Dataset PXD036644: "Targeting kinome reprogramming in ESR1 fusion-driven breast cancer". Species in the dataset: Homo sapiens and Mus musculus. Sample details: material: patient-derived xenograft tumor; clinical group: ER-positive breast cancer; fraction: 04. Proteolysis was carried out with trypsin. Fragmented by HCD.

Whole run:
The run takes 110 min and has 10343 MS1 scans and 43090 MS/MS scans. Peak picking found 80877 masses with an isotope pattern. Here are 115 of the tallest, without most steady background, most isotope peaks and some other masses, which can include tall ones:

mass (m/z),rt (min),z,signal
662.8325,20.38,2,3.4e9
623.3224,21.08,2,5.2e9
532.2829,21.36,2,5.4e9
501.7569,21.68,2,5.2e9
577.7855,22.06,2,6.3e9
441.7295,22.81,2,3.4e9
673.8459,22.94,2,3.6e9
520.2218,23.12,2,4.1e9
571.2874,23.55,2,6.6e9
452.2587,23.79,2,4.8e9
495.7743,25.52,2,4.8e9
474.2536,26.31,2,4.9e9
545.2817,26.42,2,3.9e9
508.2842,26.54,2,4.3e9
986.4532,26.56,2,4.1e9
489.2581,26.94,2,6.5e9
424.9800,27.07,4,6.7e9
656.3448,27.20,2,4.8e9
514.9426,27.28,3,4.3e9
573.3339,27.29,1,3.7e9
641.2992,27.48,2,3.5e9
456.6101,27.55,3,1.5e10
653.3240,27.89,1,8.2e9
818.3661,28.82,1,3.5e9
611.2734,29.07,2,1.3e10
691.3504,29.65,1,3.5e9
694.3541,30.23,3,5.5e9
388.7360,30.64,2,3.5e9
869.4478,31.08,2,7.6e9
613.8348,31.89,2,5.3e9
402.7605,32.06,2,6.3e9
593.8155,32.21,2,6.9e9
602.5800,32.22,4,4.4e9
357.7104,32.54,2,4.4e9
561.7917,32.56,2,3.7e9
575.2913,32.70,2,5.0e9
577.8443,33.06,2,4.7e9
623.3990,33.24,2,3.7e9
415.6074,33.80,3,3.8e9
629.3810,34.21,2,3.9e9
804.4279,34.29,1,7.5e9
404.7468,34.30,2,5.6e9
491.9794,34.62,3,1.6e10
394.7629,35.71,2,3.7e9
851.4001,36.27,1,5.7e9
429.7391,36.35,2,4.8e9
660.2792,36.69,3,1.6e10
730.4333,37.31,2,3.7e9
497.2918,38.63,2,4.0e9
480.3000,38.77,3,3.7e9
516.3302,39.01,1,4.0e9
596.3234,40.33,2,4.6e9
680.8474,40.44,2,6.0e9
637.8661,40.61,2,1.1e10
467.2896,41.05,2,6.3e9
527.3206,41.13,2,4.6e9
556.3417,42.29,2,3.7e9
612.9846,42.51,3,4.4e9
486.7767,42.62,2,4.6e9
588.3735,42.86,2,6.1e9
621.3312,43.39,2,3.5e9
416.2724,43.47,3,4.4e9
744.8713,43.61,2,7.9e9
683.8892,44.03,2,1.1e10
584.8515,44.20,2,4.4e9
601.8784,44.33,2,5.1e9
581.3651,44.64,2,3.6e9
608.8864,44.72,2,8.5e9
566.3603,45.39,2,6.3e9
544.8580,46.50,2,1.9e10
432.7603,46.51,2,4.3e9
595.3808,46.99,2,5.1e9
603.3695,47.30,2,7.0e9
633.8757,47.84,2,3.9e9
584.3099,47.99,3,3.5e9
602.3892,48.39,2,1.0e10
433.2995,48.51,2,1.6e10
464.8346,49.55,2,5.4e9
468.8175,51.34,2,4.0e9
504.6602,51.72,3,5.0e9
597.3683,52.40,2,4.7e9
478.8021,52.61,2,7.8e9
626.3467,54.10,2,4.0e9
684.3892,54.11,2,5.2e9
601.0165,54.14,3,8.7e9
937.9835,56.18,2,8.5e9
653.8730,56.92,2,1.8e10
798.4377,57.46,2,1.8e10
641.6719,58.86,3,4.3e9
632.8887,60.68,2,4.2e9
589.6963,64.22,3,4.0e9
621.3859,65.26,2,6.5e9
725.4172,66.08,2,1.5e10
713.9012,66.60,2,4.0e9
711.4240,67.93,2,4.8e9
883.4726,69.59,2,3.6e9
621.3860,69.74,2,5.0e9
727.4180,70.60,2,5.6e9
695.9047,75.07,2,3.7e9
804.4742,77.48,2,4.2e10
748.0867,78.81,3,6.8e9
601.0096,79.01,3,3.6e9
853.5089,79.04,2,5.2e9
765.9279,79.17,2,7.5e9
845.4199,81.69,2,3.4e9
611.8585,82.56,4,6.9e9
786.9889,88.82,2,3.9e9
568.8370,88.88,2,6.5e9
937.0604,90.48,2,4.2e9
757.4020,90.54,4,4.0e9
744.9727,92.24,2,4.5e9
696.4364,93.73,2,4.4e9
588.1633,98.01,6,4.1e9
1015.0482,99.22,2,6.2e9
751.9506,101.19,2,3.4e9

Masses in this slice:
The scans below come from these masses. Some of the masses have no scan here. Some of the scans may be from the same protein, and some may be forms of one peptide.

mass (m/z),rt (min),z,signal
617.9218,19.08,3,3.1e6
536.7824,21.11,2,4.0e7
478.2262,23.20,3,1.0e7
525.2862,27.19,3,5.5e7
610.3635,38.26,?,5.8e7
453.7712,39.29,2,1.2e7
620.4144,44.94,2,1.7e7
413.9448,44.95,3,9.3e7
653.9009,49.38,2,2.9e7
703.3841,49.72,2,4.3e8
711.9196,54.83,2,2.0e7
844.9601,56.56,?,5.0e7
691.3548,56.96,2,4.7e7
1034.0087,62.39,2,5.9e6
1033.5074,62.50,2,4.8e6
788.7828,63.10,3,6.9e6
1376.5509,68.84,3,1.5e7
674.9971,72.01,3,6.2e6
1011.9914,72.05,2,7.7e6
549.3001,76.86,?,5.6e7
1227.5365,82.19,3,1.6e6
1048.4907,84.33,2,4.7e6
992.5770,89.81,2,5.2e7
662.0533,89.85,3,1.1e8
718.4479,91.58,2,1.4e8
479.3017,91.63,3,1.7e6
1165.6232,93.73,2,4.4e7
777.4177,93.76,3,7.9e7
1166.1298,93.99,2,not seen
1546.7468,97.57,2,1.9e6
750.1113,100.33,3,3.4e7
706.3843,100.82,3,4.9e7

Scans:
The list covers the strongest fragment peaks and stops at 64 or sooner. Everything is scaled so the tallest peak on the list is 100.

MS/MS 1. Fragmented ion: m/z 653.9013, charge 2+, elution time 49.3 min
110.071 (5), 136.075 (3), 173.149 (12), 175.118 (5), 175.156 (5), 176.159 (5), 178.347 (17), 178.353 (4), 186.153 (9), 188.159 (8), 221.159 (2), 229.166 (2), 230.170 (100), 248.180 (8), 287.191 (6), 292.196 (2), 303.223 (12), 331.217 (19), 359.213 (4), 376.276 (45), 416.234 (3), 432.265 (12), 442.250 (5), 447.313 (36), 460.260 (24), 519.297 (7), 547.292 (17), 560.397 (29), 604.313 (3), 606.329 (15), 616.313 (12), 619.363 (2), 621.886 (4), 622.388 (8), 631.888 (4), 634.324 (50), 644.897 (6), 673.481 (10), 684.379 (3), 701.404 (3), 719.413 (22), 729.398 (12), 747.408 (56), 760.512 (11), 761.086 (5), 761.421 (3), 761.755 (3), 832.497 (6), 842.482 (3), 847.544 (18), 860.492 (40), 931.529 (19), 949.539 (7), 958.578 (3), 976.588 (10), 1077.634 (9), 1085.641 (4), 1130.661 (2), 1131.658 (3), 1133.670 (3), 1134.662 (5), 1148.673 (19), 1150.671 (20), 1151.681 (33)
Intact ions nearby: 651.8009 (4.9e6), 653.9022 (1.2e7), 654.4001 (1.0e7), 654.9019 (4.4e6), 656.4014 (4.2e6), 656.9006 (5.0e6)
Best match: [TMT6plex]-TESSLLAK[TMT6plex] (firm, 99%)
From: Dual specificity protein kinase TTK (TTK, P33981, Homo sapiens)
Fragment annotation: {"230.170": "tag ion", "303.223": "a1", "331.217": "b1", "376.276": "y1", "432.265": "a2", "442.250": "b2-H2O", "447.313": "y2", "460.260": "b2", "519.297": "a3", "547.292": "b3", "560.397": "y3", "606.329": "a4", "616.313": "b4-H2O", "634.324": "b4", "644.897": "parent-H2O 2+", "673.481": "y4", "719.413": "a5", "729.398": "b5-H2O", "747.408": "b5", "760.512": "y5", "832.497": "a6", "842.482": "b6-H2O", "847.544": "y6", "860.492": "b6", "931.529": "b7", "958.578": "y7-H2O", "976.588": "y7"}

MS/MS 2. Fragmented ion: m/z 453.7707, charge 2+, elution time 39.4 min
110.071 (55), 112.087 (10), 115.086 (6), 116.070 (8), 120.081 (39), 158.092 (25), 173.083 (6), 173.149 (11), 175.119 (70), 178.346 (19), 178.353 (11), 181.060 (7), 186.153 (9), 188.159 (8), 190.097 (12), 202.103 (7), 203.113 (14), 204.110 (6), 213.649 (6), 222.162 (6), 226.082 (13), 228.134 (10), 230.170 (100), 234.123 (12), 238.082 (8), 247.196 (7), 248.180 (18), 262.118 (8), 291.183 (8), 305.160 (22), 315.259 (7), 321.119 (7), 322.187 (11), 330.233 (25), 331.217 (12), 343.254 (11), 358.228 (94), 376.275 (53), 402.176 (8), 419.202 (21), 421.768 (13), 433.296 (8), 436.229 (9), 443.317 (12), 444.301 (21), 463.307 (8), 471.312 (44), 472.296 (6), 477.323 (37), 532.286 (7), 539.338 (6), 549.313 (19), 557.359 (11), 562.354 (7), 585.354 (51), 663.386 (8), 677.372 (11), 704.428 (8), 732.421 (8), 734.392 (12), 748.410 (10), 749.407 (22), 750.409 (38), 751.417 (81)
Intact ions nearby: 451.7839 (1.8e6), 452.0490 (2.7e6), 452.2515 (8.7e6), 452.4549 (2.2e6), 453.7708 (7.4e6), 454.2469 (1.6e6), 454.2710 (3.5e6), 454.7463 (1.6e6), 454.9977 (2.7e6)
Best match: [TMT6plex]-GALGGFR (tentative, 60%); something unlisted (tentative, 40%)
From: Isoform 5 of E3 ubiquitin-protein ligase parkin (PRKN, O60260-5, Homo sapiens), if the peptide is right
Fragment annotation: {"112.087": "immonium R-NH3", "120.081": "immonium F", "158.092": "y1-NH3", "175.119": "y1", "228.134": "int(LGG)", "230.170": "tag ion", "262.118": "int(GGF)", "305.160": "y2-NH3", "322.187": "y2", "330.233": "a2", "358.228": "b2", "419.202": "y4-NH3", "436.229": "y4", "443.317": "a3", "471.312": "b3", "532.286": "y5-NH3", "549.313": "y5", "557.359": "a5", "585.354": "b5", "704.428": "a6", "732.421": "b6"}

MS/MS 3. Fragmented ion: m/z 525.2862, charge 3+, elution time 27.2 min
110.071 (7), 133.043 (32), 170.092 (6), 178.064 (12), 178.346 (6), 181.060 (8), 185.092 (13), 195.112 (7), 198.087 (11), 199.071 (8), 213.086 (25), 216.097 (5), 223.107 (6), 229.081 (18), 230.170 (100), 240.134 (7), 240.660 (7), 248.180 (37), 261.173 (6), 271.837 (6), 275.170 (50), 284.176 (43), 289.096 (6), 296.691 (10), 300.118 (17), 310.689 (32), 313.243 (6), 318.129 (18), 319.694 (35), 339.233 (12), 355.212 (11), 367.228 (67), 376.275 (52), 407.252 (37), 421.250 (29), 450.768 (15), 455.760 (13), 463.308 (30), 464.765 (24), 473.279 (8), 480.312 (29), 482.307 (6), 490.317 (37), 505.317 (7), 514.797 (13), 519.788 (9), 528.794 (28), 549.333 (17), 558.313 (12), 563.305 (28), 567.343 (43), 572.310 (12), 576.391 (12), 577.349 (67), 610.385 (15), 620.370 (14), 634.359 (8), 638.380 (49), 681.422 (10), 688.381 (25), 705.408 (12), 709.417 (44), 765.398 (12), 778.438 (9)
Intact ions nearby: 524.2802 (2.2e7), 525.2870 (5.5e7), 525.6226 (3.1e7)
Best match: [TMT6plex]-HLSAAC[Carbamidomethyl]QSNK[TMT6plex] (firm, 99%)
From: Ras-specific guanine nucleotide-releasing factor RalGPS2 (RALGPS2, Q86X27, Homo sapiens)
Fragment annotation: {"110.071": "immonium H", "133.043": "immonium C(cam)", "198.087": "int(QS-H2O)", "216.097": "int(QS)", "230.170": "tag ion", "240.660": "b2 2+", "275.170": "b3-H2O 2+", "284.176": "b3 2+", "289.096": "int(C[Carbamidomethyl]Q)", "310.689": "b4-H2O 2+", "319.694": "b4 2+", "339.233": "a1", "355.212": "b5 2+", "367.228": "b1", "376.275": "y1", "480.312": "b2", "490.317": "y2", "549.333": "b3-H2O", "567.343": "b3", "577.349": "y3", "610.385": "a4", "620.370": "b4-H2O", "638.380": "b4", "681.422": "a5", "688.381": "y4-NH3", "705.408": "y4", "709.417": "b5"}

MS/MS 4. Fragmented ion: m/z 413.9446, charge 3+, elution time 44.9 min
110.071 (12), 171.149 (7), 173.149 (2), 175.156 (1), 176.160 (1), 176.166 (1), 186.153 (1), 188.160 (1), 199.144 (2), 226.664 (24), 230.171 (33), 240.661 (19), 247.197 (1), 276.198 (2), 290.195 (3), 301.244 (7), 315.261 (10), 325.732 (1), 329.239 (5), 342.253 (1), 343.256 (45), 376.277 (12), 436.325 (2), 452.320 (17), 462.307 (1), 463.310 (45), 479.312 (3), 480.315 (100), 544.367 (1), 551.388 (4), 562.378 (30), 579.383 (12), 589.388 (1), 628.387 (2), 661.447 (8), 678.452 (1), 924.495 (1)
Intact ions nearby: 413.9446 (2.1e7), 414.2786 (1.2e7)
Best match: [TMT6plex]-LHVVVSK[TMT6plex] (firm, 99%)
From: Collagen alpha-1(XIV) chain (Col14a1, Q80X19, Mus musculus)
Fragment annotation: {"110.071": "immonium H", "171.149": "int(VV-CO)", "199.144": "int(VV)", "230.171": "tag ion", "240.661": "b2 2+", "290.195": "b3 2+", "315.261": "a1", "343.256": "b1", "376.277": "y1", "452.320": "a2", "462.307": "b2-H2O", "463.310": "y2", "480.315": "b2", "544.367": "y3-H2O", "551.388": "a3", "562.378": "y3", "579.383": "b3", "661.447": "y4", "678.452": "b4"}

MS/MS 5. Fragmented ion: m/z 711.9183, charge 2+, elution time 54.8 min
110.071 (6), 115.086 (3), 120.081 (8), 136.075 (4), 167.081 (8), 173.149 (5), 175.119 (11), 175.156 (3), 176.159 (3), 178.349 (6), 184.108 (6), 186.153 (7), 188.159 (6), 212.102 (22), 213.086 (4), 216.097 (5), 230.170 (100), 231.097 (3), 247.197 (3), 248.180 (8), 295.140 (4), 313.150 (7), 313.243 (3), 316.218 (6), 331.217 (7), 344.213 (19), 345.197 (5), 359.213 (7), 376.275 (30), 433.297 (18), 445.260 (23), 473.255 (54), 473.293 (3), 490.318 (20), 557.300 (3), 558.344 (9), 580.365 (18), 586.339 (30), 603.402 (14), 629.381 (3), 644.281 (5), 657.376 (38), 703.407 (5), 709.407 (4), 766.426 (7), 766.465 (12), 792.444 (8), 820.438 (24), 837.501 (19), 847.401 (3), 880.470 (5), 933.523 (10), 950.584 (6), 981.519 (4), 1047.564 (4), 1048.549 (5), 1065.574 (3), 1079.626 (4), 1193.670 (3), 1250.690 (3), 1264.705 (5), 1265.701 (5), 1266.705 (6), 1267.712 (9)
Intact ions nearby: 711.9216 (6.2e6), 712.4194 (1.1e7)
Best match: [TMT6plex]-NEIAYLNK[TMT6plex] (firm, 99%)
From: Dual specificity protein kinase TTK (TTK, P33981, Homo sapiens)
Fragment annotation: {"136.075": "immonium Y", "230.170": "tag ion", "316.218": "a1", "344.213": "b1", "376.275": "y1", "445.260": "a2", "473.255": "b2", "473.293": "y2-NH3", "490.318": "y2", "558.344": "a3", "586.339": "b3", "603.402": "y3", "629.381": "a4", "657.376": "b4", "703.407": "parent-NH3 2+", "766.465": "y4", "792.444": "a5", "820.438": "b5", "837.501": "y5", "933.523": "b6", "950.584": "y6", "1047.564": "b7", "1079.626": "y7"}

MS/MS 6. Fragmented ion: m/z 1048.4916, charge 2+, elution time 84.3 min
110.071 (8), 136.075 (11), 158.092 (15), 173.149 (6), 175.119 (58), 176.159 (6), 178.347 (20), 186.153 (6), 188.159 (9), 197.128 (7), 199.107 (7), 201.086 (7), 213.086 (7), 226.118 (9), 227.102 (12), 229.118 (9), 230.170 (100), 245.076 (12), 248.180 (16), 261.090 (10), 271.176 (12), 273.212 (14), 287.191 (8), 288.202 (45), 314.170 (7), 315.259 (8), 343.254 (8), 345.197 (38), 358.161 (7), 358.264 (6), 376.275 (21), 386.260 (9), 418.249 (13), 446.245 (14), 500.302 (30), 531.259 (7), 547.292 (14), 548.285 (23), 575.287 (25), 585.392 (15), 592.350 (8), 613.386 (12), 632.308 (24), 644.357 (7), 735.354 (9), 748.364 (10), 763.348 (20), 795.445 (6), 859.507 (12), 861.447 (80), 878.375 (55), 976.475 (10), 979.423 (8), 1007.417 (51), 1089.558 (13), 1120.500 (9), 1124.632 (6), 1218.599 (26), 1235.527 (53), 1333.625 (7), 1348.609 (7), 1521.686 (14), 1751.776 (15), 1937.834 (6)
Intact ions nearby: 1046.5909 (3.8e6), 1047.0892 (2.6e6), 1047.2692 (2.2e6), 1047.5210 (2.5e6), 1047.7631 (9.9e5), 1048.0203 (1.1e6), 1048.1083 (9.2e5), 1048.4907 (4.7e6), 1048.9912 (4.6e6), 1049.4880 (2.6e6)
Best match: [TMT6plex]-DTEGMDEIDLAEMELR (firm, 99%)
From: Plasma membrane calcium-transporting ATPase 4 (Atp2b4, Q6Q477, Mus musculus)
Fragment annotation: {"158.092": "y1-NH3", "175.119": "y1", "201.086": "int(AE)", "229.118": "int(ID)", "230.170": "tag ion", "245.076": "int(DE)", "261.090": "int(EM)", "271.176": "y2-NH3", "288.202": "y2", "314.170": "int(LAE)", "345.197": "b1", "358.161": "int(DEI)", "418.249": "a2", "446.245": "b2", "531.259": "y4-NH3", "547.292": "a3", "548.285": "y4", "575.287": "b3", "632.308": "b4", "735.354": "a5", "748.364": "y6", "763.348": "b5", "861.447": "y7", "878.375": "b6", "976.475": "y8", "979.423": "a7", "1007.417": "b7", "1089.558": "y9", "1120.500": "b8", "1218.599": "y10", "1235.527": "b9", "1333.625": "y11", "1348.609": "b10", "1521.686": "y13", "1751.776": "y15"}

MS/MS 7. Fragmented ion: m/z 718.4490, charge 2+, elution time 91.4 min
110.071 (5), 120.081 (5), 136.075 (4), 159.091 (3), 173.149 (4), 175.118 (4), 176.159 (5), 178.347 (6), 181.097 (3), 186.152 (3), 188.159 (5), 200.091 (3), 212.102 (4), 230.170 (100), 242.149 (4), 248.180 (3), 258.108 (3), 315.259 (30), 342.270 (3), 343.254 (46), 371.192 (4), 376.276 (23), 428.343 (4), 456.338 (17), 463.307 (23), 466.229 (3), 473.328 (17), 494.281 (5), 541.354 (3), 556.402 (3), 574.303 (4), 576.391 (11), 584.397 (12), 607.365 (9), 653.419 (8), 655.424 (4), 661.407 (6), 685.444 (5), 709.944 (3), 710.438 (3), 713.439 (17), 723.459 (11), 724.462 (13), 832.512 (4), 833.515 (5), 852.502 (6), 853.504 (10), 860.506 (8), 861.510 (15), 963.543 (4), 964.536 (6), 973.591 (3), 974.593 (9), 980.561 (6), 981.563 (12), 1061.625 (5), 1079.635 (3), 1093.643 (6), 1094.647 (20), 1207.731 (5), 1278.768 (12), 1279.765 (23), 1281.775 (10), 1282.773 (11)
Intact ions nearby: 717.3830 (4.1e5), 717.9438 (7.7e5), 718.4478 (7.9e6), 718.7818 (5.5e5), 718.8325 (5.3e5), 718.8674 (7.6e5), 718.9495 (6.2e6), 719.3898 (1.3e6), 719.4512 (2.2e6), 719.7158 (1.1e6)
Best match: [TMT6plex]-IIQEFLSK[TMT6plex] (firm, 99%)
From: DNA mismatch repair protein Msh2 (MSH2, P43246, Homo sapiens)
Fragment annotation: {"120.081": "immonium F", "230.170": "tag ion", "315.259": "a1", "343.254": "b1", "371.192": "int(IQE)", "376.276": "y1", "428.343": "a2", "456.338": "b2", "463.307": "y2", "556.402": "a3", "576.391": "y3", "584.397": "b3", "685.444": "a4", "713.439": "b4", "723.459": "y4", "832.512": "a5", "852.502": "y5", "860.506": "b5", "973.591": "b6", "980.561": "y6", "1093.643": "y7"}

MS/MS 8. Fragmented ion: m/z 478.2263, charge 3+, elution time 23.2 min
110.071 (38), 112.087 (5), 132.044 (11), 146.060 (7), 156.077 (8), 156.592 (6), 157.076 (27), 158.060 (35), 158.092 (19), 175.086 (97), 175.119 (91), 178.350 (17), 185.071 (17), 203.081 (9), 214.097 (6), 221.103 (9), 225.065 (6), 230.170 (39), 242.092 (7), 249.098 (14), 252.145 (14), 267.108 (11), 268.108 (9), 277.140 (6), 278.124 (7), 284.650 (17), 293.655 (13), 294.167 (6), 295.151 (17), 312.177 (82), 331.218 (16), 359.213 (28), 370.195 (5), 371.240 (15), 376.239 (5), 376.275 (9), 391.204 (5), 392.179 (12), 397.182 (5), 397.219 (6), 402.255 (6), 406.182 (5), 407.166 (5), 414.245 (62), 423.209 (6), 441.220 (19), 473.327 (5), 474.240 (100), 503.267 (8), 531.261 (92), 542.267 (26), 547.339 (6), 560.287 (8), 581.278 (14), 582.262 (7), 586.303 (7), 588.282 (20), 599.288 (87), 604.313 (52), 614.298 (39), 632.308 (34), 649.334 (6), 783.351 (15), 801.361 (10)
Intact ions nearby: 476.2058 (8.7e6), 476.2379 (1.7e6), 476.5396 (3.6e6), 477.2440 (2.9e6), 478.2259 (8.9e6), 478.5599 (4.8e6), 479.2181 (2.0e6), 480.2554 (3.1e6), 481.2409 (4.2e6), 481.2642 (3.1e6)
Best match: [TMT6plex]-EDGTW[Oxidation]GTEHR (good, 90%)
From: Galectin-1 (Lgals1, P16045, Mus musculus)
Fragment annotation: {"110.071": "immonium H", "112.087": "immonium R-NH3", "156.592": "y2 2+", "158.092": "y1-NH3", "175.119": "y1", "230.170": "tag ion", "249.098": "int(EH-H2O)", "267.108": "int(EH)", "294.167": "y2-H2O", "295.151": "y2-NH3", "312.177": "y2", "331.218": "a1", "359.213": "b1", "392.179": "y6-H2O 2+", "423.209": "y3-H2O", "441.220": "y3", "474.240": "b2", "503.267": "a3", "531.261": "b3", "542.267": "y4", "581.278": "y5-H2O", "582.262": "y5-NH3", "599.288": "y5", "604.313": "a4", "614.298": "b4-H2O", "632.308": "b4", "783.351": "y6-H2O", "801.361": "y6"}

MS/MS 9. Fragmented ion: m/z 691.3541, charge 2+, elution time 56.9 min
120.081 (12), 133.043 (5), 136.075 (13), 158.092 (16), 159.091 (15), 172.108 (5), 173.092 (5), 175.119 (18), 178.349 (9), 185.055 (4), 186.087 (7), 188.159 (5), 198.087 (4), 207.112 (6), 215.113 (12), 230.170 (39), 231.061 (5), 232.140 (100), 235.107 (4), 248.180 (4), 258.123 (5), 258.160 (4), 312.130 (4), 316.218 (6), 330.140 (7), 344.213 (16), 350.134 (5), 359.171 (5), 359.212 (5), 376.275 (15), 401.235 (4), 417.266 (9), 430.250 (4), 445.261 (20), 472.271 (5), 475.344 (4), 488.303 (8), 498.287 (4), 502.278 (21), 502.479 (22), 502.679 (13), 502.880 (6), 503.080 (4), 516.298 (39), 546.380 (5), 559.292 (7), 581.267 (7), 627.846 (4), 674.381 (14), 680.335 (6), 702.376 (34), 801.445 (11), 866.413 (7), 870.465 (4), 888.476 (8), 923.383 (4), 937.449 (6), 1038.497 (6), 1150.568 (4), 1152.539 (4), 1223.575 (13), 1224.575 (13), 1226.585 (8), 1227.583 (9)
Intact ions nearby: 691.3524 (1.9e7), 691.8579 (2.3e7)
Best match: [TMT6plex]-NTAWVSFDGR (firm, 99%)
From: NAD kinase (NADK, O95544, Homo sapiens)
Fragment annotation: {"120.081": "immonium F", "158.092": "y1-NH3", "159.091": "immonium W", "173.092": "int(TA)", "175.119": "y1", "207.112": "int(SF-CO)", "215.113": "y2-NH3", "230.170": "tag ion", "232.140": "y2", "235.107": "int(SF)", "258.123": "int(AW)", "316.218": "a1", "330.140": "y3-NH3", "344.213": "b1", "350.134": "int(SFD)", "359.171": "int(TAW)", "417.266": "a2", "445.261": "b2", "488.303": "a3", "498.287": "b3-H2O", "516.298": "b3", "581.267": "y5", "674.381": "a4", "680.335": "y6", "702.376": "b4", "801.445": "b5", "866.413": "y7", "870.465": "b6-H2O", "888.476": "b6", "937.449": "y8", "1038.497": "y9", "1150.568": "b8"}

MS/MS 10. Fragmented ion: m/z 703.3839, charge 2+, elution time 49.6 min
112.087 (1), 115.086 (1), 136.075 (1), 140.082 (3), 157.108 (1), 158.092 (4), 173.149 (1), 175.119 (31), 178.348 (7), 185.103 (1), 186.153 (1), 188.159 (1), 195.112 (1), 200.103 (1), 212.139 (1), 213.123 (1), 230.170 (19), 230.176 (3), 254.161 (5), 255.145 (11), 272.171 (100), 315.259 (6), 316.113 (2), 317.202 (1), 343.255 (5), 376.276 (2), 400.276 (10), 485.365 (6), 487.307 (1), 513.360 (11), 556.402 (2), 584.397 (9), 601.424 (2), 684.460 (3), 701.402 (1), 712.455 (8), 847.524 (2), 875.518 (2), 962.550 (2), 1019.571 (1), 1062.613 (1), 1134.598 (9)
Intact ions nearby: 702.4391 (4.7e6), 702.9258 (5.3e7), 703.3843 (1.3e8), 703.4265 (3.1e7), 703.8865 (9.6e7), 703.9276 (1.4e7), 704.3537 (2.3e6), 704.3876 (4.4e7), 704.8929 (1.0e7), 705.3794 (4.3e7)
Best match: [TMT6plex]-IGLAQYSGDPR (firm, 99%)
From: Collagen alpha-1(XIV) chain (Col14a1, Q80X19, Mus musculus)
Fragment annotation: {"112.087": "immonium R-NH3", "136.075": "immonium Y", "157.108": "y1-H2O", "158.092": "y1-NH3", "175.119": "y1", "200.103": "int(AQ)", "230.170": "tag ion", "254.161": "y2-H2O", "255.145": "y2-NH3", "272.171": "y2", "315.259": "a1", "343.255": "b1", "400.276": "b2", "485.365": "a3", "513.360": "b3", "556.402": "a4", "584.397": "b4", "684.460": "a5", "712.455": "b5", "847.524": "a6", "875.518": "b6", "962.550": "b7", "1019.571": "b8", "1134.598": "b9"}

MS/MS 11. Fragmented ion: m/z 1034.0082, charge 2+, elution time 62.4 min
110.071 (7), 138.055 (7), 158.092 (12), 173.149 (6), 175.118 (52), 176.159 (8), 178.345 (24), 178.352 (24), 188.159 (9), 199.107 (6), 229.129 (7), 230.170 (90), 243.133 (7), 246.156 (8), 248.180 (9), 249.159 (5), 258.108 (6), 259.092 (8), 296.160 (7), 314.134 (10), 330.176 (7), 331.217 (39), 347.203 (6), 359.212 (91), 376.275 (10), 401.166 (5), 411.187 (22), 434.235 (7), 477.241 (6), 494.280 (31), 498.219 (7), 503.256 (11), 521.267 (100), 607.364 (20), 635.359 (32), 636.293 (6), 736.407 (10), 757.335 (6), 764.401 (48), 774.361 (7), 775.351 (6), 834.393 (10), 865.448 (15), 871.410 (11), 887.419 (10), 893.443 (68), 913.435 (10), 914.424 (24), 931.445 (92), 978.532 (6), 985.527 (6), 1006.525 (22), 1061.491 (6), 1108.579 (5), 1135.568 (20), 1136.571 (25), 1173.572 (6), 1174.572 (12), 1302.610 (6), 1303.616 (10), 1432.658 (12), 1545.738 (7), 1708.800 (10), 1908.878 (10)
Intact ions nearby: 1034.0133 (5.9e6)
Best match: [TMT6plex]-EYIEELEPPTDSSTAR as its M+1 isotope (firm, 99%)
From: Protein Hook homolog 2 (HOOK2, Q96ED9, Homo sapiens)
Fragment annotation: {"158.092": "y1-NH3", "175.118": "y1", "199.107": "int(PT)", "229.129": "y2-NH3", "230.170": "tag ion", "243.133": "int(IE)", "246.156": "y2", "259.092": "int(EE)", "296.160": "int(PPT)", "314.134": "int(PTD)", "330.176": "y3-NH3", "331.217": "a1", "347.203": "y3", "359.212": "b1", "401.166": "int(PTDS)", "411.187": "int(PPTD)", "434.235": "y4", "494.280": "a2", "498.219": "int(PPTDS)", "503.256": "y5-H2O", "521.267": "y5", "607.364": "a3", "635.359": "b3", "636.293": "y6", "736.407": "a4", "764.401": "b4", "834.393": "y8", "865.448": "a5", "893.443": "b5", "913.435": "y9-H2O", "914.424": "y9-NH3", "931.445": "y9", "978.532": "a6", "1006.525": "b6", "1135.568": "b7", "1136.571": "b7 M+1", "1173.572": "y11", "1174.572": "y11 M+1", "1302.610": "y12", "1303.616": "y12 M+1", "1545.738": "b11"}

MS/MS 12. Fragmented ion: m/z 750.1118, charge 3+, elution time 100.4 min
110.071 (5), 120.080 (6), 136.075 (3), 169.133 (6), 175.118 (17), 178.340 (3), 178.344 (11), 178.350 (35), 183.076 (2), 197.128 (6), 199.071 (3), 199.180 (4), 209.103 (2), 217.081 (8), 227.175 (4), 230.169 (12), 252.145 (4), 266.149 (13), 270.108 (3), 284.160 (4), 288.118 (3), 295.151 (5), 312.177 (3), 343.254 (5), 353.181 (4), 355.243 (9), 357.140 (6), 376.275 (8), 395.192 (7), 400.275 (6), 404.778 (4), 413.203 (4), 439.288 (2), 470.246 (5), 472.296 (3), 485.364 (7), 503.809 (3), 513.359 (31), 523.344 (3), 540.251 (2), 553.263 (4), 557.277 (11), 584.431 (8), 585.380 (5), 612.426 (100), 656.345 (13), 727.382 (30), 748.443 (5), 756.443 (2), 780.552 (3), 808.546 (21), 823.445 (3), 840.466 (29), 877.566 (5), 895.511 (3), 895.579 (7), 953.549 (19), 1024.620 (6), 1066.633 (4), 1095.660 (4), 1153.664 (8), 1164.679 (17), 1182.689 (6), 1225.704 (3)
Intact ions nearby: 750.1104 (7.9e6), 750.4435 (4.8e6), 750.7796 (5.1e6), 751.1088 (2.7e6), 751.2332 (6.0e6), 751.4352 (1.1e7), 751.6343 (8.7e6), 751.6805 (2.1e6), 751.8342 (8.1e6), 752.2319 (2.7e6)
Best match: [TMT6plex]-LGLVPVSEASIIIAVSSAHR (firm, 99%)
From: Molybdopterin synthase catalytic subunit (MOCS2, O96007, Homo sapiens)
Fragment annotation: {"110.071": "immonium H", "169.133": "int(VP-CO)", "175.118": "y1", "197.128": "int(VP)", "199.071": "int(SE-H2O)", "199.180": "int(II-CO)", "209.103": "int(AH)", "217.081": "int(SE)", "227.175": "int(II)", "230.169": "tag ion", "266.149": "int(PVS-H2O)", "270.108": "int(SEA-H2O)", "284.160": "int(PVS)", "288.118": "int(SEA)", "295.151": "y2-NH3", "312.177": "y2", "343.254": "b1", "400.275": "b2", "413.203": "int(PVSE)", "470.246": "y4", "485.364": "a3", "513.359": "b3", "540.251": "y5-NH3", "557.277": "y5", "584.431": "a4", "612.426": "b4", "656.345": "y6", "727.382": "y7", "780.552": "a6", "808.546": "b6", "823.445": "y8-NH3", "840.466": "y8", "877.566": "b7-H2O", "895.579": "b7", "953.549": "y9", "1024.620": "b8", "1066.633": "y10", "1095.660": "b9", "1153.664": "y11", "1164.679": "b10-H2O", "1182.689": "b10"}

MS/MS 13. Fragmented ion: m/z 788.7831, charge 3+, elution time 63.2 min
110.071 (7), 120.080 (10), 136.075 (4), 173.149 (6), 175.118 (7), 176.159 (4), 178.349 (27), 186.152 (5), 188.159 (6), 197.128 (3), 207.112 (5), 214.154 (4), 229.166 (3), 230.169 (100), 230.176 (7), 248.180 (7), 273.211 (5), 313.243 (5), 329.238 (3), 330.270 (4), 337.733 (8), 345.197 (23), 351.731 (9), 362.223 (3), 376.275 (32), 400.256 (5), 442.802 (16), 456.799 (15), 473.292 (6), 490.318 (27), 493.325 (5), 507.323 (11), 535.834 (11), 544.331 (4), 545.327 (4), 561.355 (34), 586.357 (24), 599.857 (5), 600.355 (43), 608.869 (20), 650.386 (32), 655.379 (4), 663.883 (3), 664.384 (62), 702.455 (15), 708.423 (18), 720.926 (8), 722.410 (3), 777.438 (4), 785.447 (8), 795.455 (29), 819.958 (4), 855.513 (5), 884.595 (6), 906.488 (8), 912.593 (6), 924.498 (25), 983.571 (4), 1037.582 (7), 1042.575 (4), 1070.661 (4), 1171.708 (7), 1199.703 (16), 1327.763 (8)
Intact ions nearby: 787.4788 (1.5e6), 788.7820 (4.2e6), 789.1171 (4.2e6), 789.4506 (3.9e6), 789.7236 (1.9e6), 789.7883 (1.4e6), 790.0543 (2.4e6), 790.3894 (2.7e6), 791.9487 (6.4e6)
Best match: [TMT6plex]-DK[TMT6plex]PITGEQIESFANK[TMT6plex] (firm, 99%)
From: THO complex subunit 1 (Thoc1, Q8R3N6, Mus musculus)
Fragment annotation: {"120.080": "immonium F", "230.169": "tag ion", "345.197": "b1", "351.731": "b2 2+", "376.275": "y1", "400.256": "b3 2+", "456.799": "b4 2+", "473.292": "y2-NH3", "490.318": "y2", "507.323": "b5 2+", "535.834": "b6 2+", "544.331": "y3-NH3", "561.355": "y3", "600.355": "b7 2+", "655.379": "b8-H2O 2+", "664.384": "b8 2+", "702.455": "b2", "708.423": "y4", "720.926": "b9 2+", "777.438": "y5-H2O", "785.447": "b10 2+", "795.455": "y5", "819.958": "b11-H2O 2+", "884.595": "a4", "906.488": "y6-H2O", "912.593": "b4", "924.498": "y6", "1037.582": "y7", "1070.661": "b6", "1171.708": "a7", "1199.703": "b7", "1327.763": "b8"}

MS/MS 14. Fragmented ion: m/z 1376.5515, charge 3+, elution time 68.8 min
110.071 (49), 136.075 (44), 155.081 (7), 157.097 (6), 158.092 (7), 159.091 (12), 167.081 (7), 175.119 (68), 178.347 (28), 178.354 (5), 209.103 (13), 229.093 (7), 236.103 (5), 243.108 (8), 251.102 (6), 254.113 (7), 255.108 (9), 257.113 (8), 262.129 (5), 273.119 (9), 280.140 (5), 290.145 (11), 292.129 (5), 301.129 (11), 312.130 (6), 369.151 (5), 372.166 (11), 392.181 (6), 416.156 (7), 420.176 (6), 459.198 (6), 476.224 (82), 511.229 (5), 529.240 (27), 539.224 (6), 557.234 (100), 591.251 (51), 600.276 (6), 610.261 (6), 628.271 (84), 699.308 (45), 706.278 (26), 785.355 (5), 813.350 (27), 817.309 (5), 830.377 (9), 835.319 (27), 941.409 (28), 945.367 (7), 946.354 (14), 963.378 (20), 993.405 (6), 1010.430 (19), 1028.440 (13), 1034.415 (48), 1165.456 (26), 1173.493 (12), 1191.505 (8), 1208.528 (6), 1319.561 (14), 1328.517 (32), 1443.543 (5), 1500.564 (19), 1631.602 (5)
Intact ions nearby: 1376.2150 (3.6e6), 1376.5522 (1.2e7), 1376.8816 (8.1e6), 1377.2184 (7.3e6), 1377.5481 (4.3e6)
Best match: no peptide assigned

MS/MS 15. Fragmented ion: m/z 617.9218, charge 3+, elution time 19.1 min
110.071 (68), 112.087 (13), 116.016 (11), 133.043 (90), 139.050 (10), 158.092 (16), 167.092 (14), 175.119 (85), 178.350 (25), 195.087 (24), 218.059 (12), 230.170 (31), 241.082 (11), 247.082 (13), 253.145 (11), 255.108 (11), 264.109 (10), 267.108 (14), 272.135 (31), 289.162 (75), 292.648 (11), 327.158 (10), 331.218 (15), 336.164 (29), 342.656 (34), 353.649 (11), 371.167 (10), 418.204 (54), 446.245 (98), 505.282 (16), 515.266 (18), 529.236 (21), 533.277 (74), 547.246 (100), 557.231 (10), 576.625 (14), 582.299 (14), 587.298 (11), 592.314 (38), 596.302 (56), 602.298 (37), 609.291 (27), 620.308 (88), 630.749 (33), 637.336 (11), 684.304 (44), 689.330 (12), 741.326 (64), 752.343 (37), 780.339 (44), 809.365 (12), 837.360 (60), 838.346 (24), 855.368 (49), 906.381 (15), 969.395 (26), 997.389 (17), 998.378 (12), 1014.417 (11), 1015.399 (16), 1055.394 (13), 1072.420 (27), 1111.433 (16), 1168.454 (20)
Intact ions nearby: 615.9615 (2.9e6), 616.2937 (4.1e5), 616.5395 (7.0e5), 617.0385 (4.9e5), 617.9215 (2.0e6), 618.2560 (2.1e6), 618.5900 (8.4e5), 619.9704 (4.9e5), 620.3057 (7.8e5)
Best match: [TMT6plex]-TDSSC[Carbamidomethyl]GC[Carbamidomethyl]NGHEENR (firm, 99%)
From: Rho-related GTP-binding protein RhoJ (Rhoj, Q9ER71, Mus musculus)
Fragment annotation: {"110.071": "immonium H", "112.087": "immonium R-NH3", "133.043": "immonium C(cam)", "158.092": "y1-NH3", "167.092": "int(GH-CO)", "175.119": "y1", "195.087": "int(GH)", "218.059": "int(C[Carbamidomethyl]G)", "230.170": "tag ion", "267.108": "int(HE)", "272.135": "y2-NH3", "289.162": "y2", "331.218": "b1", "342.656": "y5 2+", "371.167": "y6 2+", "418.204": "y3", "446.245": "b2", "505.282": "a3", "515.266": "b3-H2O", "529.236": "y4-H2O", "533.277": "b3", "547.246": "y4", "592.314": "a4", "602.298": "b4-H2O", "620.308": "b4", "684.304": "y5", "741.326": "y6", "752.343": "a5", "780.339": "b5", "809.365": "a6", "837.360": "b6", "838.346": "y7-NH3", "855.368": "y7", "969.395": "a7", "997.389": "b7", "998.378": "y8-NH3", "1015.399": "y8", "1055.394": "y9-NH3", "1072.420": "y9", "1111.433": "b8", "1168.454": "b9"}

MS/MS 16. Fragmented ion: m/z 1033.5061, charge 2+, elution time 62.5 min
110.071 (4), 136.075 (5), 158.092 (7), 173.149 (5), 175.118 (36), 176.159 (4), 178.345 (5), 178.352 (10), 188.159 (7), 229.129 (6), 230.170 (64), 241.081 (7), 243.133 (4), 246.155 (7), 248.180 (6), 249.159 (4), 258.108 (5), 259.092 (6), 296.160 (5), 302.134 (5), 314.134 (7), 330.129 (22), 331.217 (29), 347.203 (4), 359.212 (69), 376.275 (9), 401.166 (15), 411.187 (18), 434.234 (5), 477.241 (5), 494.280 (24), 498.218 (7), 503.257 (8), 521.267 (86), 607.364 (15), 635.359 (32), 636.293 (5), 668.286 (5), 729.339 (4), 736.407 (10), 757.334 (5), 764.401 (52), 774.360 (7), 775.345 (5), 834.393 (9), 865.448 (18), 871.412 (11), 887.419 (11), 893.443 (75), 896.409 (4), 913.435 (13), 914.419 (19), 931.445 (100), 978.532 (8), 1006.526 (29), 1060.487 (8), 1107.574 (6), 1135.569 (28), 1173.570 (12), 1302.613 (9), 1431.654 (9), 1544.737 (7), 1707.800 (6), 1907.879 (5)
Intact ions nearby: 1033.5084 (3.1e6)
Best match: [TMT6plex]-EYIEELEPPTDSSTAR (firm, 99%)
From: Protein Hook homolog 2 (HOOK2, Q96ED9, Homo sapiens)
Fragment annotation: {"136.075": "immonium Y", "158.092": "y1-NH3", "175.118": "y1", "229.129": "y2-NH3", "230.170": "tag ion", "241.081": "int(EE-H2O)", "243.133": "int(IE)", "246.155": "y2", "259.092": "int(EE)", "296.160": "int(PPT)", "314.134": "int(PTD)", "331.217": "a1", "347.203": "y3", "359.212": "b1", "401.166": "int(PTDS)", "411.187": "int(PPTD)", "434.234": "y4", "494.280": "a2", "498.218": "int(PPTDS)", "503.257": "y5-H2O", "521.267": "y5", "607.364": "a3", "635.359": "b3", "636.293": "y6", "736.407": "a4", "764.401": "b4", "834.393": "y8", "865.448": "a5", "893.443": "b5", "913.435": "y9-H2O", "914.419": "y9-NH3", "931.445": "y9", "978.532": "a6", "1006.526": "b6", "1060.487": "y10", "1107.574": "a7", "1135.569": "b7", "1173.570": "y11", "1302.613": "y12", "1431.654": "y13", "1544.737": "y14", "1707.800": "y15"}

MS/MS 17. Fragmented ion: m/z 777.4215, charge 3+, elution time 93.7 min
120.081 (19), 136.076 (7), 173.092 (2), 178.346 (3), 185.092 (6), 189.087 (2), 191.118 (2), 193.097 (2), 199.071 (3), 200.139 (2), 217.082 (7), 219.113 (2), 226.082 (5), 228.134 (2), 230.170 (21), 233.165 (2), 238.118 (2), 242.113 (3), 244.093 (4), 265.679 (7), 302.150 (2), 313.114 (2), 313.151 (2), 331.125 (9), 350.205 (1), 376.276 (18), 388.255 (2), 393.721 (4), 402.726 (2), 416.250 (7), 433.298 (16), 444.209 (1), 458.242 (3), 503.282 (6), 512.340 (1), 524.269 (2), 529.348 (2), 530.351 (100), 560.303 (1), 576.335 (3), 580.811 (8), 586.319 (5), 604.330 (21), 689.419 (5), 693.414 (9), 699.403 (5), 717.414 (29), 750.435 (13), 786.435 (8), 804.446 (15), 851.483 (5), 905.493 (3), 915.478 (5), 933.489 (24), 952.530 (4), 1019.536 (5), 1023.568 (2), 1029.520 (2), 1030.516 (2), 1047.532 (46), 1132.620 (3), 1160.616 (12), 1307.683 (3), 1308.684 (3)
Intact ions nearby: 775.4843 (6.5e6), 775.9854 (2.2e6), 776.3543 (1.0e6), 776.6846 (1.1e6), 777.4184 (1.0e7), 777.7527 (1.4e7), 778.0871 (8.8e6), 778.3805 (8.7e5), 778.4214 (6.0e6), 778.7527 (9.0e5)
Best match: [TMT6plex]-WSTISENLFATTGYPGK[TMT6plex] (good, 90%)
From: Nucleoporin Nup37 (NUP37, Q8NFH4, Homo sapiens)
Fragment annotation: {"120.081": "immonium F", "136.076": "immonium Y", "173.092": "int(AT)", "189.087": "int(ST)", "191.118": "int(FA-CO)", "199.071": "int(SE-H2O)", "200.139": "int(NL-CO)", "217.082": "int(SE)", "219.113": "int(FA)", "226.082": "int(EN-H2O)", "228.134": "int(NL)", "230.170": "tag ion", "244.093": "int(EN)", "265.679": "y3 2+", "313.114": "int(SEN-H2O)", "331.125": "int(SEN)", "376.276": "y1", "388.255": "a1", "416.250": "b1", "433.298": "y2", "444.209": "int(ISEN)", "503.282": "b2", "512.340": "y3-H2O", "530.351": "y3", "576.335": "a3", "586.319": "b3-H2O", "604.330": "b3", "689.419": "a4", "693.414": "y4", "699.403": "b4-H2O", "717.414": "b4", "750.435": "y5", "786.435": "b5-H2O", "804.446": "b5", "851.483": "y6", "905.493": "a6", "915.478": "b6-H2O", "933.489": "b6", "952.530": "y7", "1019.536": "a7", "1023.568": "y8", "1029.520": "b7-H2O", "1030.516": "b7-H2O M+1", "1047.532": "b7", "1132.620": "a8", "1160.616": "b8", "1307.683": "b9", "1308.684": "b9 M+1"}

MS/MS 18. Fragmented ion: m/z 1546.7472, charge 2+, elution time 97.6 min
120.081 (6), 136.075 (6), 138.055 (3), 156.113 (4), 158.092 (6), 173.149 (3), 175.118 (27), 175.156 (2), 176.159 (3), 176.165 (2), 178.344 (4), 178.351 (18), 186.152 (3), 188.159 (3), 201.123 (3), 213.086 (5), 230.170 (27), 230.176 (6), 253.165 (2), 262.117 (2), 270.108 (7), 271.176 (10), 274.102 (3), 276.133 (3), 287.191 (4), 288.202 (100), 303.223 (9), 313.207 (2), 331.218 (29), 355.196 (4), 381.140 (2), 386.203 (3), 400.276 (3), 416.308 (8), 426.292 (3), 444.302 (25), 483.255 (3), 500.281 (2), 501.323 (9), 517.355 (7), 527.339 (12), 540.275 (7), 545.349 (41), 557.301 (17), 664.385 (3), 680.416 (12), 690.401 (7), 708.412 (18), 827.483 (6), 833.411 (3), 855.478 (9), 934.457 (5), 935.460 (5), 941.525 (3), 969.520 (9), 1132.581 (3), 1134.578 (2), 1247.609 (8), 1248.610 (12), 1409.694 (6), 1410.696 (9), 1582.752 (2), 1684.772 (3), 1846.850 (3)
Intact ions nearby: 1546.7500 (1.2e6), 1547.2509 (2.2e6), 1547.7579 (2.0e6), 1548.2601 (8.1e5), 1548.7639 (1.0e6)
Best match: [TMT6plex]-TLTYFNYDYTGDFQTVTFEGPDIR (good, 90%)
From: Collagen alpha-1(XIV) chain (Col14a1, Q80X19, Mus musculus)
Fragment annotation: {"120.081": "immonium F", "136.075": "immonium Y", "158.092": "y1-NH3", "175.118": "y1", "201.123": "int(TV)", "213.086": "int(PD)", "230.170": "tag ion", "262.117": "int(FN)", "270.108": "int(GPD)", "271.176": "y2-NH3", "274.102": "int(TGD)", "276.133": "int(FQ)", "288.202": "y2", "303.223": "a1", "331.218": "b1", "386.203": "y3-NH3", "416.308": "a2", "426.292": "b2-H2O", "444.302": "b2", "483.255": "y4-NH3", "500.281": "y4", "517.355": "a3", "527.339": "b3-H2O", "540.275": "y5-NH3", "545.349": "b3", "557.301": "y5", "680.416": "a4", "690.401": "b4-H2O", "708.412": "b4", "827.483": "a5", "833.411": "y7", "855.478": "b5", "934.457": "y8", "935.460": "y8 M+1", "941.525": "a6", "969.520": "b6", "1132.581": "b7", "1134.578": "y10", "1247.609": "b8", "1248.610": "b8 M+1", "1409.694": "y12", "1410.696": "y12 M+1"}

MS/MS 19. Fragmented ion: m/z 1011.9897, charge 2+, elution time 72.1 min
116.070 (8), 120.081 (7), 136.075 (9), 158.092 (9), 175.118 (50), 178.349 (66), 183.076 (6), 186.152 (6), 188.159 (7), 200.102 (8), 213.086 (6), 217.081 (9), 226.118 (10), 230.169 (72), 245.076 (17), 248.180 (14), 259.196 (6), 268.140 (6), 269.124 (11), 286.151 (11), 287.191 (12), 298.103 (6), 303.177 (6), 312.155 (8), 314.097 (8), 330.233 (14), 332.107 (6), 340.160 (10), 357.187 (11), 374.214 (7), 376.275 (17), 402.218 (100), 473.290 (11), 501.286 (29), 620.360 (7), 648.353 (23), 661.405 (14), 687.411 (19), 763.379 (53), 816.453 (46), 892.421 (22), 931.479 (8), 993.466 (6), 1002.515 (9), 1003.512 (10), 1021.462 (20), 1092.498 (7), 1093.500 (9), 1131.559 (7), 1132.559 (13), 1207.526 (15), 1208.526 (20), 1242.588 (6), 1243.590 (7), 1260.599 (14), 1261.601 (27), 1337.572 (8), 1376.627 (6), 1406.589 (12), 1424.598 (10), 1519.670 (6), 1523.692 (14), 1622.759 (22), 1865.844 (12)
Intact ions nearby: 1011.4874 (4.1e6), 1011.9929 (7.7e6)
Best match: [TMT6plex]-GDVFDEEADESLLAQR (firm, 99%)
From: Protein YAE1 homolog (YAE1, Q9NRH1, Homo sapiens)
Fragment annotation: {"120.081": "immonium F", "158.092": "y1-NH3", "175.118": "y1", "200.102": "int(AQ)", "217.081": "int(ES)", "230.169": "tag ion", "245.076": "int(DE)", "259.196": "a1", "286.151": "y2-NH3", "287.191": "b1", "303.177": "y2", "314.097": "int(DES-H2O)", "332.107": "int(DES)", "357.187": "y3-NH3", "374.214": "y3", "402.218": "b2", "473.290": "a3", "501.286": "b3", "620.360": "a4", "648.353": "b4", "687.411": "y6", "763.379": "b5", "816.453": "y7", "892.421": "b6", "931.479": "y8", "993.466": "a7", "1002.515": "y9", "1003.512": "y9 M+1", "1021.462": "b7", "1092.498": "b8", "1093.500": "b8 M+1", "1131.559": "y10", "1207.526": "b9", "1208.526": "b9 M+1", "1242.588": "y11-H2O", "1243.590": "y11-H2O M+1", "1260.599": "y11"}

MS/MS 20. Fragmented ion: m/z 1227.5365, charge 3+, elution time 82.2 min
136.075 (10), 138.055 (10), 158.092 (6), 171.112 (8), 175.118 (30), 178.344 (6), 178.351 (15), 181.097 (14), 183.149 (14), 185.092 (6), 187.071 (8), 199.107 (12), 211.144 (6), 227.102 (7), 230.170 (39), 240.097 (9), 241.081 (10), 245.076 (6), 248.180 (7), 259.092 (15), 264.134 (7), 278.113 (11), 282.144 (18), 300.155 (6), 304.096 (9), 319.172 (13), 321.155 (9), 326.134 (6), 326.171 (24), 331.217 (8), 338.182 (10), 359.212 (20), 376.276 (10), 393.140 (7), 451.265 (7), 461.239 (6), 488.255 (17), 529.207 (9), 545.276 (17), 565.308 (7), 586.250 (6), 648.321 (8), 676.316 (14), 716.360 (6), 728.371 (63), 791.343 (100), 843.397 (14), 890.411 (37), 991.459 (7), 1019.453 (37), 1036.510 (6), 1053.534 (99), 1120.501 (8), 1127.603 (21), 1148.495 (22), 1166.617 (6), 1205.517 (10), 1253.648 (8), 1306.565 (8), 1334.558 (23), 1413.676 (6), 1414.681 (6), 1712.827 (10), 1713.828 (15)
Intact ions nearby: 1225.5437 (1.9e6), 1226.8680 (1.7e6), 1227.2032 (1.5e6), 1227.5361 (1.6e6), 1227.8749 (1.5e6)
Best match: [TMT6plex]-EEGMDVEEGEM[Oxidation]GDDEAPTTC[Carbamidomethyl]SIPIDYNLYR (good, 90%)
From: THO complex subunit 1 (Thoc1, Q8R3N6, Mus musculus)
Fragment annotation: {"136.075": "immonium Y", "158.092": "y1-NH3", "171.112": "int(PT-CO)", "175.118": "y1", "181.097": "int(PT-H2O)", "183.149": "int(IP-CO)", "187.071": "int(EG)", "199.107": "int(PT)", "211.144": "int(IP)", "230.170": "tag ion", "241.081": "int(EE-H2O)", "245.076": "int(DE)", "259.092": "int(EE)", "278.113": "int(YN)", "282.144": "int(PTT-H2O)", "300.155": "int(PTT)", "304.096": "int(GMD)", "321.155": "y2-NH3", "326.171": "int(PID)", "331.217": "a1", "338.182": "y2", "359.212": "b1", "393.140": "int(DYN)", "451.265": "y3", "488.255": "b2", "545.276": "b3", "565.308": "y4", "648.321": "a4", "676.316": "b4", "716.360": "int(PIDYNL)", "728.371": "y5", "791.343": "b5", "843.397": "y6", "890.411": "b6", "991.459": "a7", "1019.453": "b7", "1036.510": "y8-NH3", "1053.534": "y8", "1120.501": "a8", "1148.495": "b8", "1166.617": "y9", "1205.517": "b9", "1253.648": "y10", "1306.565": "a10", "1334.558": "b10", "1413.676": "y11", "1414.681": "y11 M+1", "1712.827": "y14", "1713.828": "y14 M+1"}

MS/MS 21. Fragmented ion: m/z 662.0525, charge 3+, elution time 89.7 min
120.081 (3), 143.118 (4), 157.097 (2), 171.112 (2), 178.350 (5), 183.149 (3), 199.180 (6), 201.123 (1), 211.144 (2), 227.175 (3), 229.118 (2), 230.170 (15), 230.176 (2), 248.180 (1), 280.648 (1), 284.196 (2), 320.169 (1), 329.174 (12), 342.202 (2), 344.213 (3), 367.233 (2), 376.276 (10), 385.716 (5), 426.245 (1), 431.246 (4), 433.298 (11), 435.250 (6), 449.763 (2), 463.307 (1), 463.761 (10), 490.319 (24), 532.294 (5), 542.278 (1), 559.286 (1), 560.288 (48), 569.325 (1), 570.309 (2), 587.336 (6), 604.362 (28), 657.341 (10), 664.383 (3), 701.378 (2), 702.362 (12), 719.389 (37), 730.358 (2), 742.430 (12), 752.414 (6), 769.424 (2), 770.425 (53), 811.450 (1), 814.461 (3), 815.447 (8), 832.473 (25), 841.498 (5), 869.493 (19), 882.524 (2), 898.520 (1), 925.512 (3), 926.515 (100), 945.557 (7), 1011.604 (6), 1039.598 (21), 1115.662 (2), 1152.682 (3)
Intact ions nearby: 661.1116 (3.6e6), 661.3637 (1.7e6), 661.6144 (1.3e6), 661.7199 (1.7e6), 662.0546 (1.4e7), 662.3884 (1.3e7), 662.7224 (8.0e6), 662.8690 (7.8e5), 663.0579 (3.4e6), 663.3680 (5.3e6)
Best match: [TMT6plex]-NSEPLVGIILDNGGK[TMT6plex] (firm, 99%)
From: Collagen alpha-1(XIV) chain (Col14a1, Q80X19, Mus musculus)
Fragment annotation: {"143.118": "int(GI-CO)", "157.097": "int(VG)", "171.112": "int(GI)", "183.149": "int(PL-CO)", "199.180": "int(II-CO)", "201.123": "int(LD-CO)", "211.144": "int(PL)", "227.175": "int(II)", "229.118": "int(LD)", "230.170": "tag ion", "284.196": "int(GII)", "342.202": "int(ILD)", "344.213": "b1", "367.233": "int(PLVG)", "376.276": "y1", "431.246": "b2", "433.298": "y2", "490.319": "y3", "532.294": "a3", "542.278": "b3-H2O", "560.288": "b3", "587.336": "y4-NH3", "604.362": "y4", "657.341": "b4", "701.378": "y5-H2O", "702.362": "y5-NH3", "719.389": "y5", "742.430": "a5", "752.414": "b5-H2O", "770.425": "b5", "814.461": "y6-H2O", "815.447": "y6-NH3", "832.473": "y6", "841.498": "a6", "869.493": "b6", "898.520": "a7", "926.515": "b7", "945.557": "y7", "1011.604": "a8", "1039.598": "b8", "1115.662": "y9", "1152.682": "b9"}

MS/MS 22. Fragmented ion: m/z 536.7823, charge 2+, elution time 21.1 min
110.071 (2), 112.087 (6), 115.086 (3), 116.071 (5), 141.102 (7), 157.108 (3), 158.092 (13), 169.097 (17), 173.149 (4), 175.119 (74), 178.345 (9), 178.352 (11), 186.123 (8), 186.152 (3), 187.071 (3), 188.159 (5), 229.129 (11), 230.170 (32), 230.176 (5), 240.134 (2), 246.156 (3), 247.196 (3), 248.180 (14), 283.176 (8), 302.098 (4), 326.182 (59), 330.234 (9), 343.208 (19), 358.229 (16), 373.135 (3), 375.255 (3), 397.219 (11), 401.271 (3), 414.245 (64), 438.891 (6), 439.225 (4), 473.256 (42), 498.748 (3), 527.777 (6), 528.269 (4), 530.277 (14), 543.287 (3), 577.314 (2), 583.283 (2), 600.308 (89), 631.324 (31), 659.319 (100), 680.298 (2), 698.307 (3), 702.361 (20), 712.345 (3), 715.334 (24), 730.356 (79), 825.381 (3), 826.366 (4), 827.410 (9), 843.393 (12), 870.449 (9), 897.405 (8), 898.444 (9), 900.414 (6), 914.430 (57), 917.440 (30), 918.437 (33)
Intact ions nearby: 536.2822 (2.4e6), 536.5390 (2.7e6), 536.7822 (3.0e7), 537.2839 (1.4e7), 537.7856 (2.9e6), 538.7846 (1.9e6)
Best match: [TMT6plex]-QDGEAPAR (firm, 99%)
From: Formylglycine-generating enzyme (SUMF1, Q8NBK3, Homo sapiens)
Fragment annotation: {"112.087": "immonium R-NH3", "141.102": "int(AP-CO)", "157.108": "y1-H2O", "158.092": "y1-NH3", "169.097": "int(AP)", "175.119": "y1", "187.071": "int(GE)", "229.129": "y2-NH3", "230.170": "tag ion", "240.134": "int(APA)", "246.156": "y2", "302.098": "int(DGE)", "326.182": "y3-NH3", "330.234": "a1", "343.208": "y3", "358.229": "b1", "373.135": "int(DGEA)", "397.219": "y4-NH3", "414.245": "y4", "473.256": "b2", "527.777": "parent-H2O 2+", "528.269": "parent-NH3 2+", "530.277": "b3", "543.287": "y5", "583.283": "y6-NH3", "600.308": "y6", "631.324": "a4", "659.319": "b4", "698.307": "y7-NH3", "702.361": "a5", "712.345": "b5-H2O", "715.334": "y7", "730.356": "b5", "827.410": "b6", "870.449": "a7", "898.444": "b7"}

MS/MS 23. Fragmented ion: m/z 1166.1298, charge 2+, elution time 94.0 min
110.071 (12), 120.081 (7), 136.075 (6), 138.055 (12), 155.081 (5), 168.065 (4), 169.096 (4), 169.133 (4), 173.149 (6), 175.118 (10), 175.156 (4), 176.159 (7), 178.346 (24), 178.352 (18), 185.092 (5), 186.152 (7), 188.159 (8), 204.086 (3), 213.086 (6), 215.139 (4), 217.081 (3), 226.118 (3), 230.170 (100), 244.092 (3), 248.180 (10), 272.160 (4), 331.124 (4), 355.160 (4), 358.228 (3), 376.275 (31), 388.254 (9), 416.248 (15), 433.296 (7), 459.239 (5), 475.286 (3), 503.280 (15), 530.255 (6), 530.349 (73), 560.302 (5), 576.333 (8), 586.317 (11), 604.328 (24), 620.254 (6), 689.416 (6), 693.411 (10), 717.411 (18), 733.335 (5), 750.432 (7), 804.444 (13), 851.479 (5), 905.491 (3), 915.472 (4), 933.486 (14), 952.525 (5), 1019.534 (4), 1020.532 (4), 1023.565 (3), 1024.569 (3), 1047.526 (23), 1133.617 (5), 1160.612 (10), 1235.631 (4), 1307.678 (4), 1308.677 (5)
Best match: [TMT6plex]-WSTISENLFATTGYPGK[TMT6plex] as its M+1 isotope (firm, 99%)
From: Nucleoporin Nup37 (NUP37, Q8NFH4, Homo sapiens)
Fragment annotation: {"120.081": "immonium F", "136.075": "immonium Y", "155.081": "int(PG)", "215.139": "int(TI)", "217.081": "int(SE)", "230.170": "tag ion", "244.092": "int(EN)", "331.124": "int(SEN)", "376.275": "y1", "388.254": "a1", "416.248": "b1", "433.296": "y2", "475.286": "a2", "503.280": "b2", "530.349": "y3", "576.333": "a3", "586.317": "b3-H2O", "604.328": "b3", "689.416": "a4", "693.411": "y4", "717.411": "b4", "750.432": "y5", "804.444": "b5", "851.479": "y6", "905.491": "a6", "915.472": "b6-H2O", "933.486": "b6", "952.525": "y7", "1019.534": "a7", "1020.532": "a7 M+1", "1023.565": "y8", "1024.569": "y8 M+1", "1047.526": "b7", "1160.612": "b8", "1307.678": "b9", "1308.677": "b9 M+1"}

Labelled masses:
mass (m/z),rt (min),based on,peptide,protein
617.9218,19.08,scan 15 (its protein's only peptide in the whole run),[TMT6plex]-TDSSC[Carbamidomethyl]GC[Carbamidomethyl]NGHEENR,Rhoj (rests on one peptide)
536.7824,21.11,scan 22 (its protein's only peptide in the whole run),[TMT6plex]-QDGEAPAR,SUMF1 (rests on one peptide)
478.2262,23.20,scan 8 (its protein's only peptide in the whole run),[TMT6plex]-EDGTW[Oxidation]GTEHR,Lgals1 (rests on one peptide)
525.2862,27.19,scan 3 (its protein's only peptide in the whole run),[TMT6plex]-HLSAAC[Carbamidomethyl]QSNK[TMT6plex],RALGPS2 (rests on one peptide)
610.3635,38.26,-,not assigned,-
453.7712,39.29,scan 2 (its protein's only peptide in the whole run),[TMT6plex]-GALGGFR (uncertain),"PRKN, if the peptide is right (rests on one peptide)"
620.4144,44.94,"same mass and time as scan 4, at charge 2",[TMT6plex]-LHVVVSK[TMT6plex],Col14a1
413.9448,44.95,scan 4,[TMT6plex]-LHVVVSK[TMT6plex],Col14a1
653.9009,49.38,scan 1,[TMT6plex]-TESSLLAK[TMT6plex],TTK
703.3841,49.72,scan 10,[TMT6plex]-IGLAQYSGDPR,Col14a1
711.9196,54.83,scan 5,[TMT6plex]-NEIAYLNK[TMT6plex],TTK
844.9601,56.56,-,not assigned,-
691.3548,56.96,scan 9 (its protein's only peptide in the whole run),[TMT6plex]-NTAWVSFDGR,NADK (rests on one peptide)
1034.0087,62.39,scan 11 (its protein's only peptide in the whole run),[TMT6plex]-EYIEELEPPTDSSTAR as its M+1 isotope,HOOK2 (rests on one peptide)
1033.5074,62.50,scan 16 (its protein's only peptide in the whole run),[TMT6plex]-EYIEELEPPTDSSTAR,HOOK2 (rests on one peptide)
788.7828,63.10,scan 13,[TMT6plex]-DK[TMT6plex]PITGEQIESFANK[TMT6plex],Thoc1
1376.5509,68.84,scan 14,not assigned,-
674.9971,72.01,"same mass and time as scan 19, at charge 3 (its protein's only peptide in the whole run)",[TMT6plex]-GDVFDEEADESLLAQR,YAE1 (rests on one peptide)
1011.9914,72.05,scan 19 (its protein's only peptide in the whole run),[TMT6plex]-GDVFDEEADESLLAQR,YAE1 (rests on one peptide)
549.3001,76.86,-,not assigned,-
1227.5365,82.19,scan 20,[TMT6plex]-EEGMDVEEGEM[Oxidation]GDDEAPTTC[Carbamidomethyl]SIPIDYNLYR,Thoc1
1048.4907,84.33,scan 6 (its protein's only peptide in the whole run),[TMT6plex]-DTEGMDEIDLAEMELR,Atp2b4 (rests on one peptide)
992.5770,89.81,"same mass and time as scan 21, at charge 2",[TMT6plex]-NSEPLVGIILDNGGK[TMT6plex],Col14a1
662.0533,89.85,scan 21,[TMT6plex]-NSEPLVGIILDNGGK[TMT6plex],Col14a1
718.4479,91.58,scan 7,[TMT6plex]-IIQEFLSK[TMT6plex],MSH2
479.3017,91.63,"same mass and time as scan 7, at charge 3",[TMT6plex]-IIQEFLSK[TMT6plex],MSH2
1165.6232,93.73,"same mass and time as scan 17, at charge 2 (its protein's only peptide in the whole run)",[TMT6plex]-WSTISENLFATTGYPGK[TMT6plex],NUP37 (rests on one peptide)
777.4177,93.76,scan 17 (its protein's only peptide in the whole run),[TMT6plex]-WSTISENLFATTGYPGK[TMT6plex],NUP37 (rests on one peptide)
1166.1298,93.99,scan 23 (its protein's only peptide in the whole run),[TMT6plex]-WSTISENLFATTGYPGK[TMT6plex] as its M+1 isotope,NUP37 (rests on one peptide)
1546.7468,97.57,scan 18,[TMT6plex]-TLTYFNYDYTGDFQTVTFEGPDIR,Col14a1
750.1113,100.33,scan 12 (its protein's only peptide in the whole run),[TMT6plex]-LGLVPVSEASIIIAVSSAHR,MOCS2 (rests on one peptide)
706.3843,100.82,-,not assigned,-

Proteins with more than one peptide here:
- Scans 1 and 5: 2 peptides of Dual specificity protein kinase TTK (TTK, P33981, Homo sapiens). These scans cover residues 360-367 and 570-577 of its 857 residues.
- Scans 4, 10, 18 and 21: 4 peptides of Collagen alpha-1(XIV) chain (Col14a1, Q80X19, Mus musculus). These scans cover residues 198-208, 1313-1351 and 1361-1367 of its 1797 residues.
- Scans 13 and 20: 2 peptides of THO complex subunit 1 (Thoc1, Q8R3N6, Mus musculus). These scans cover residues 207-236 and 566-580 of its 657 residues.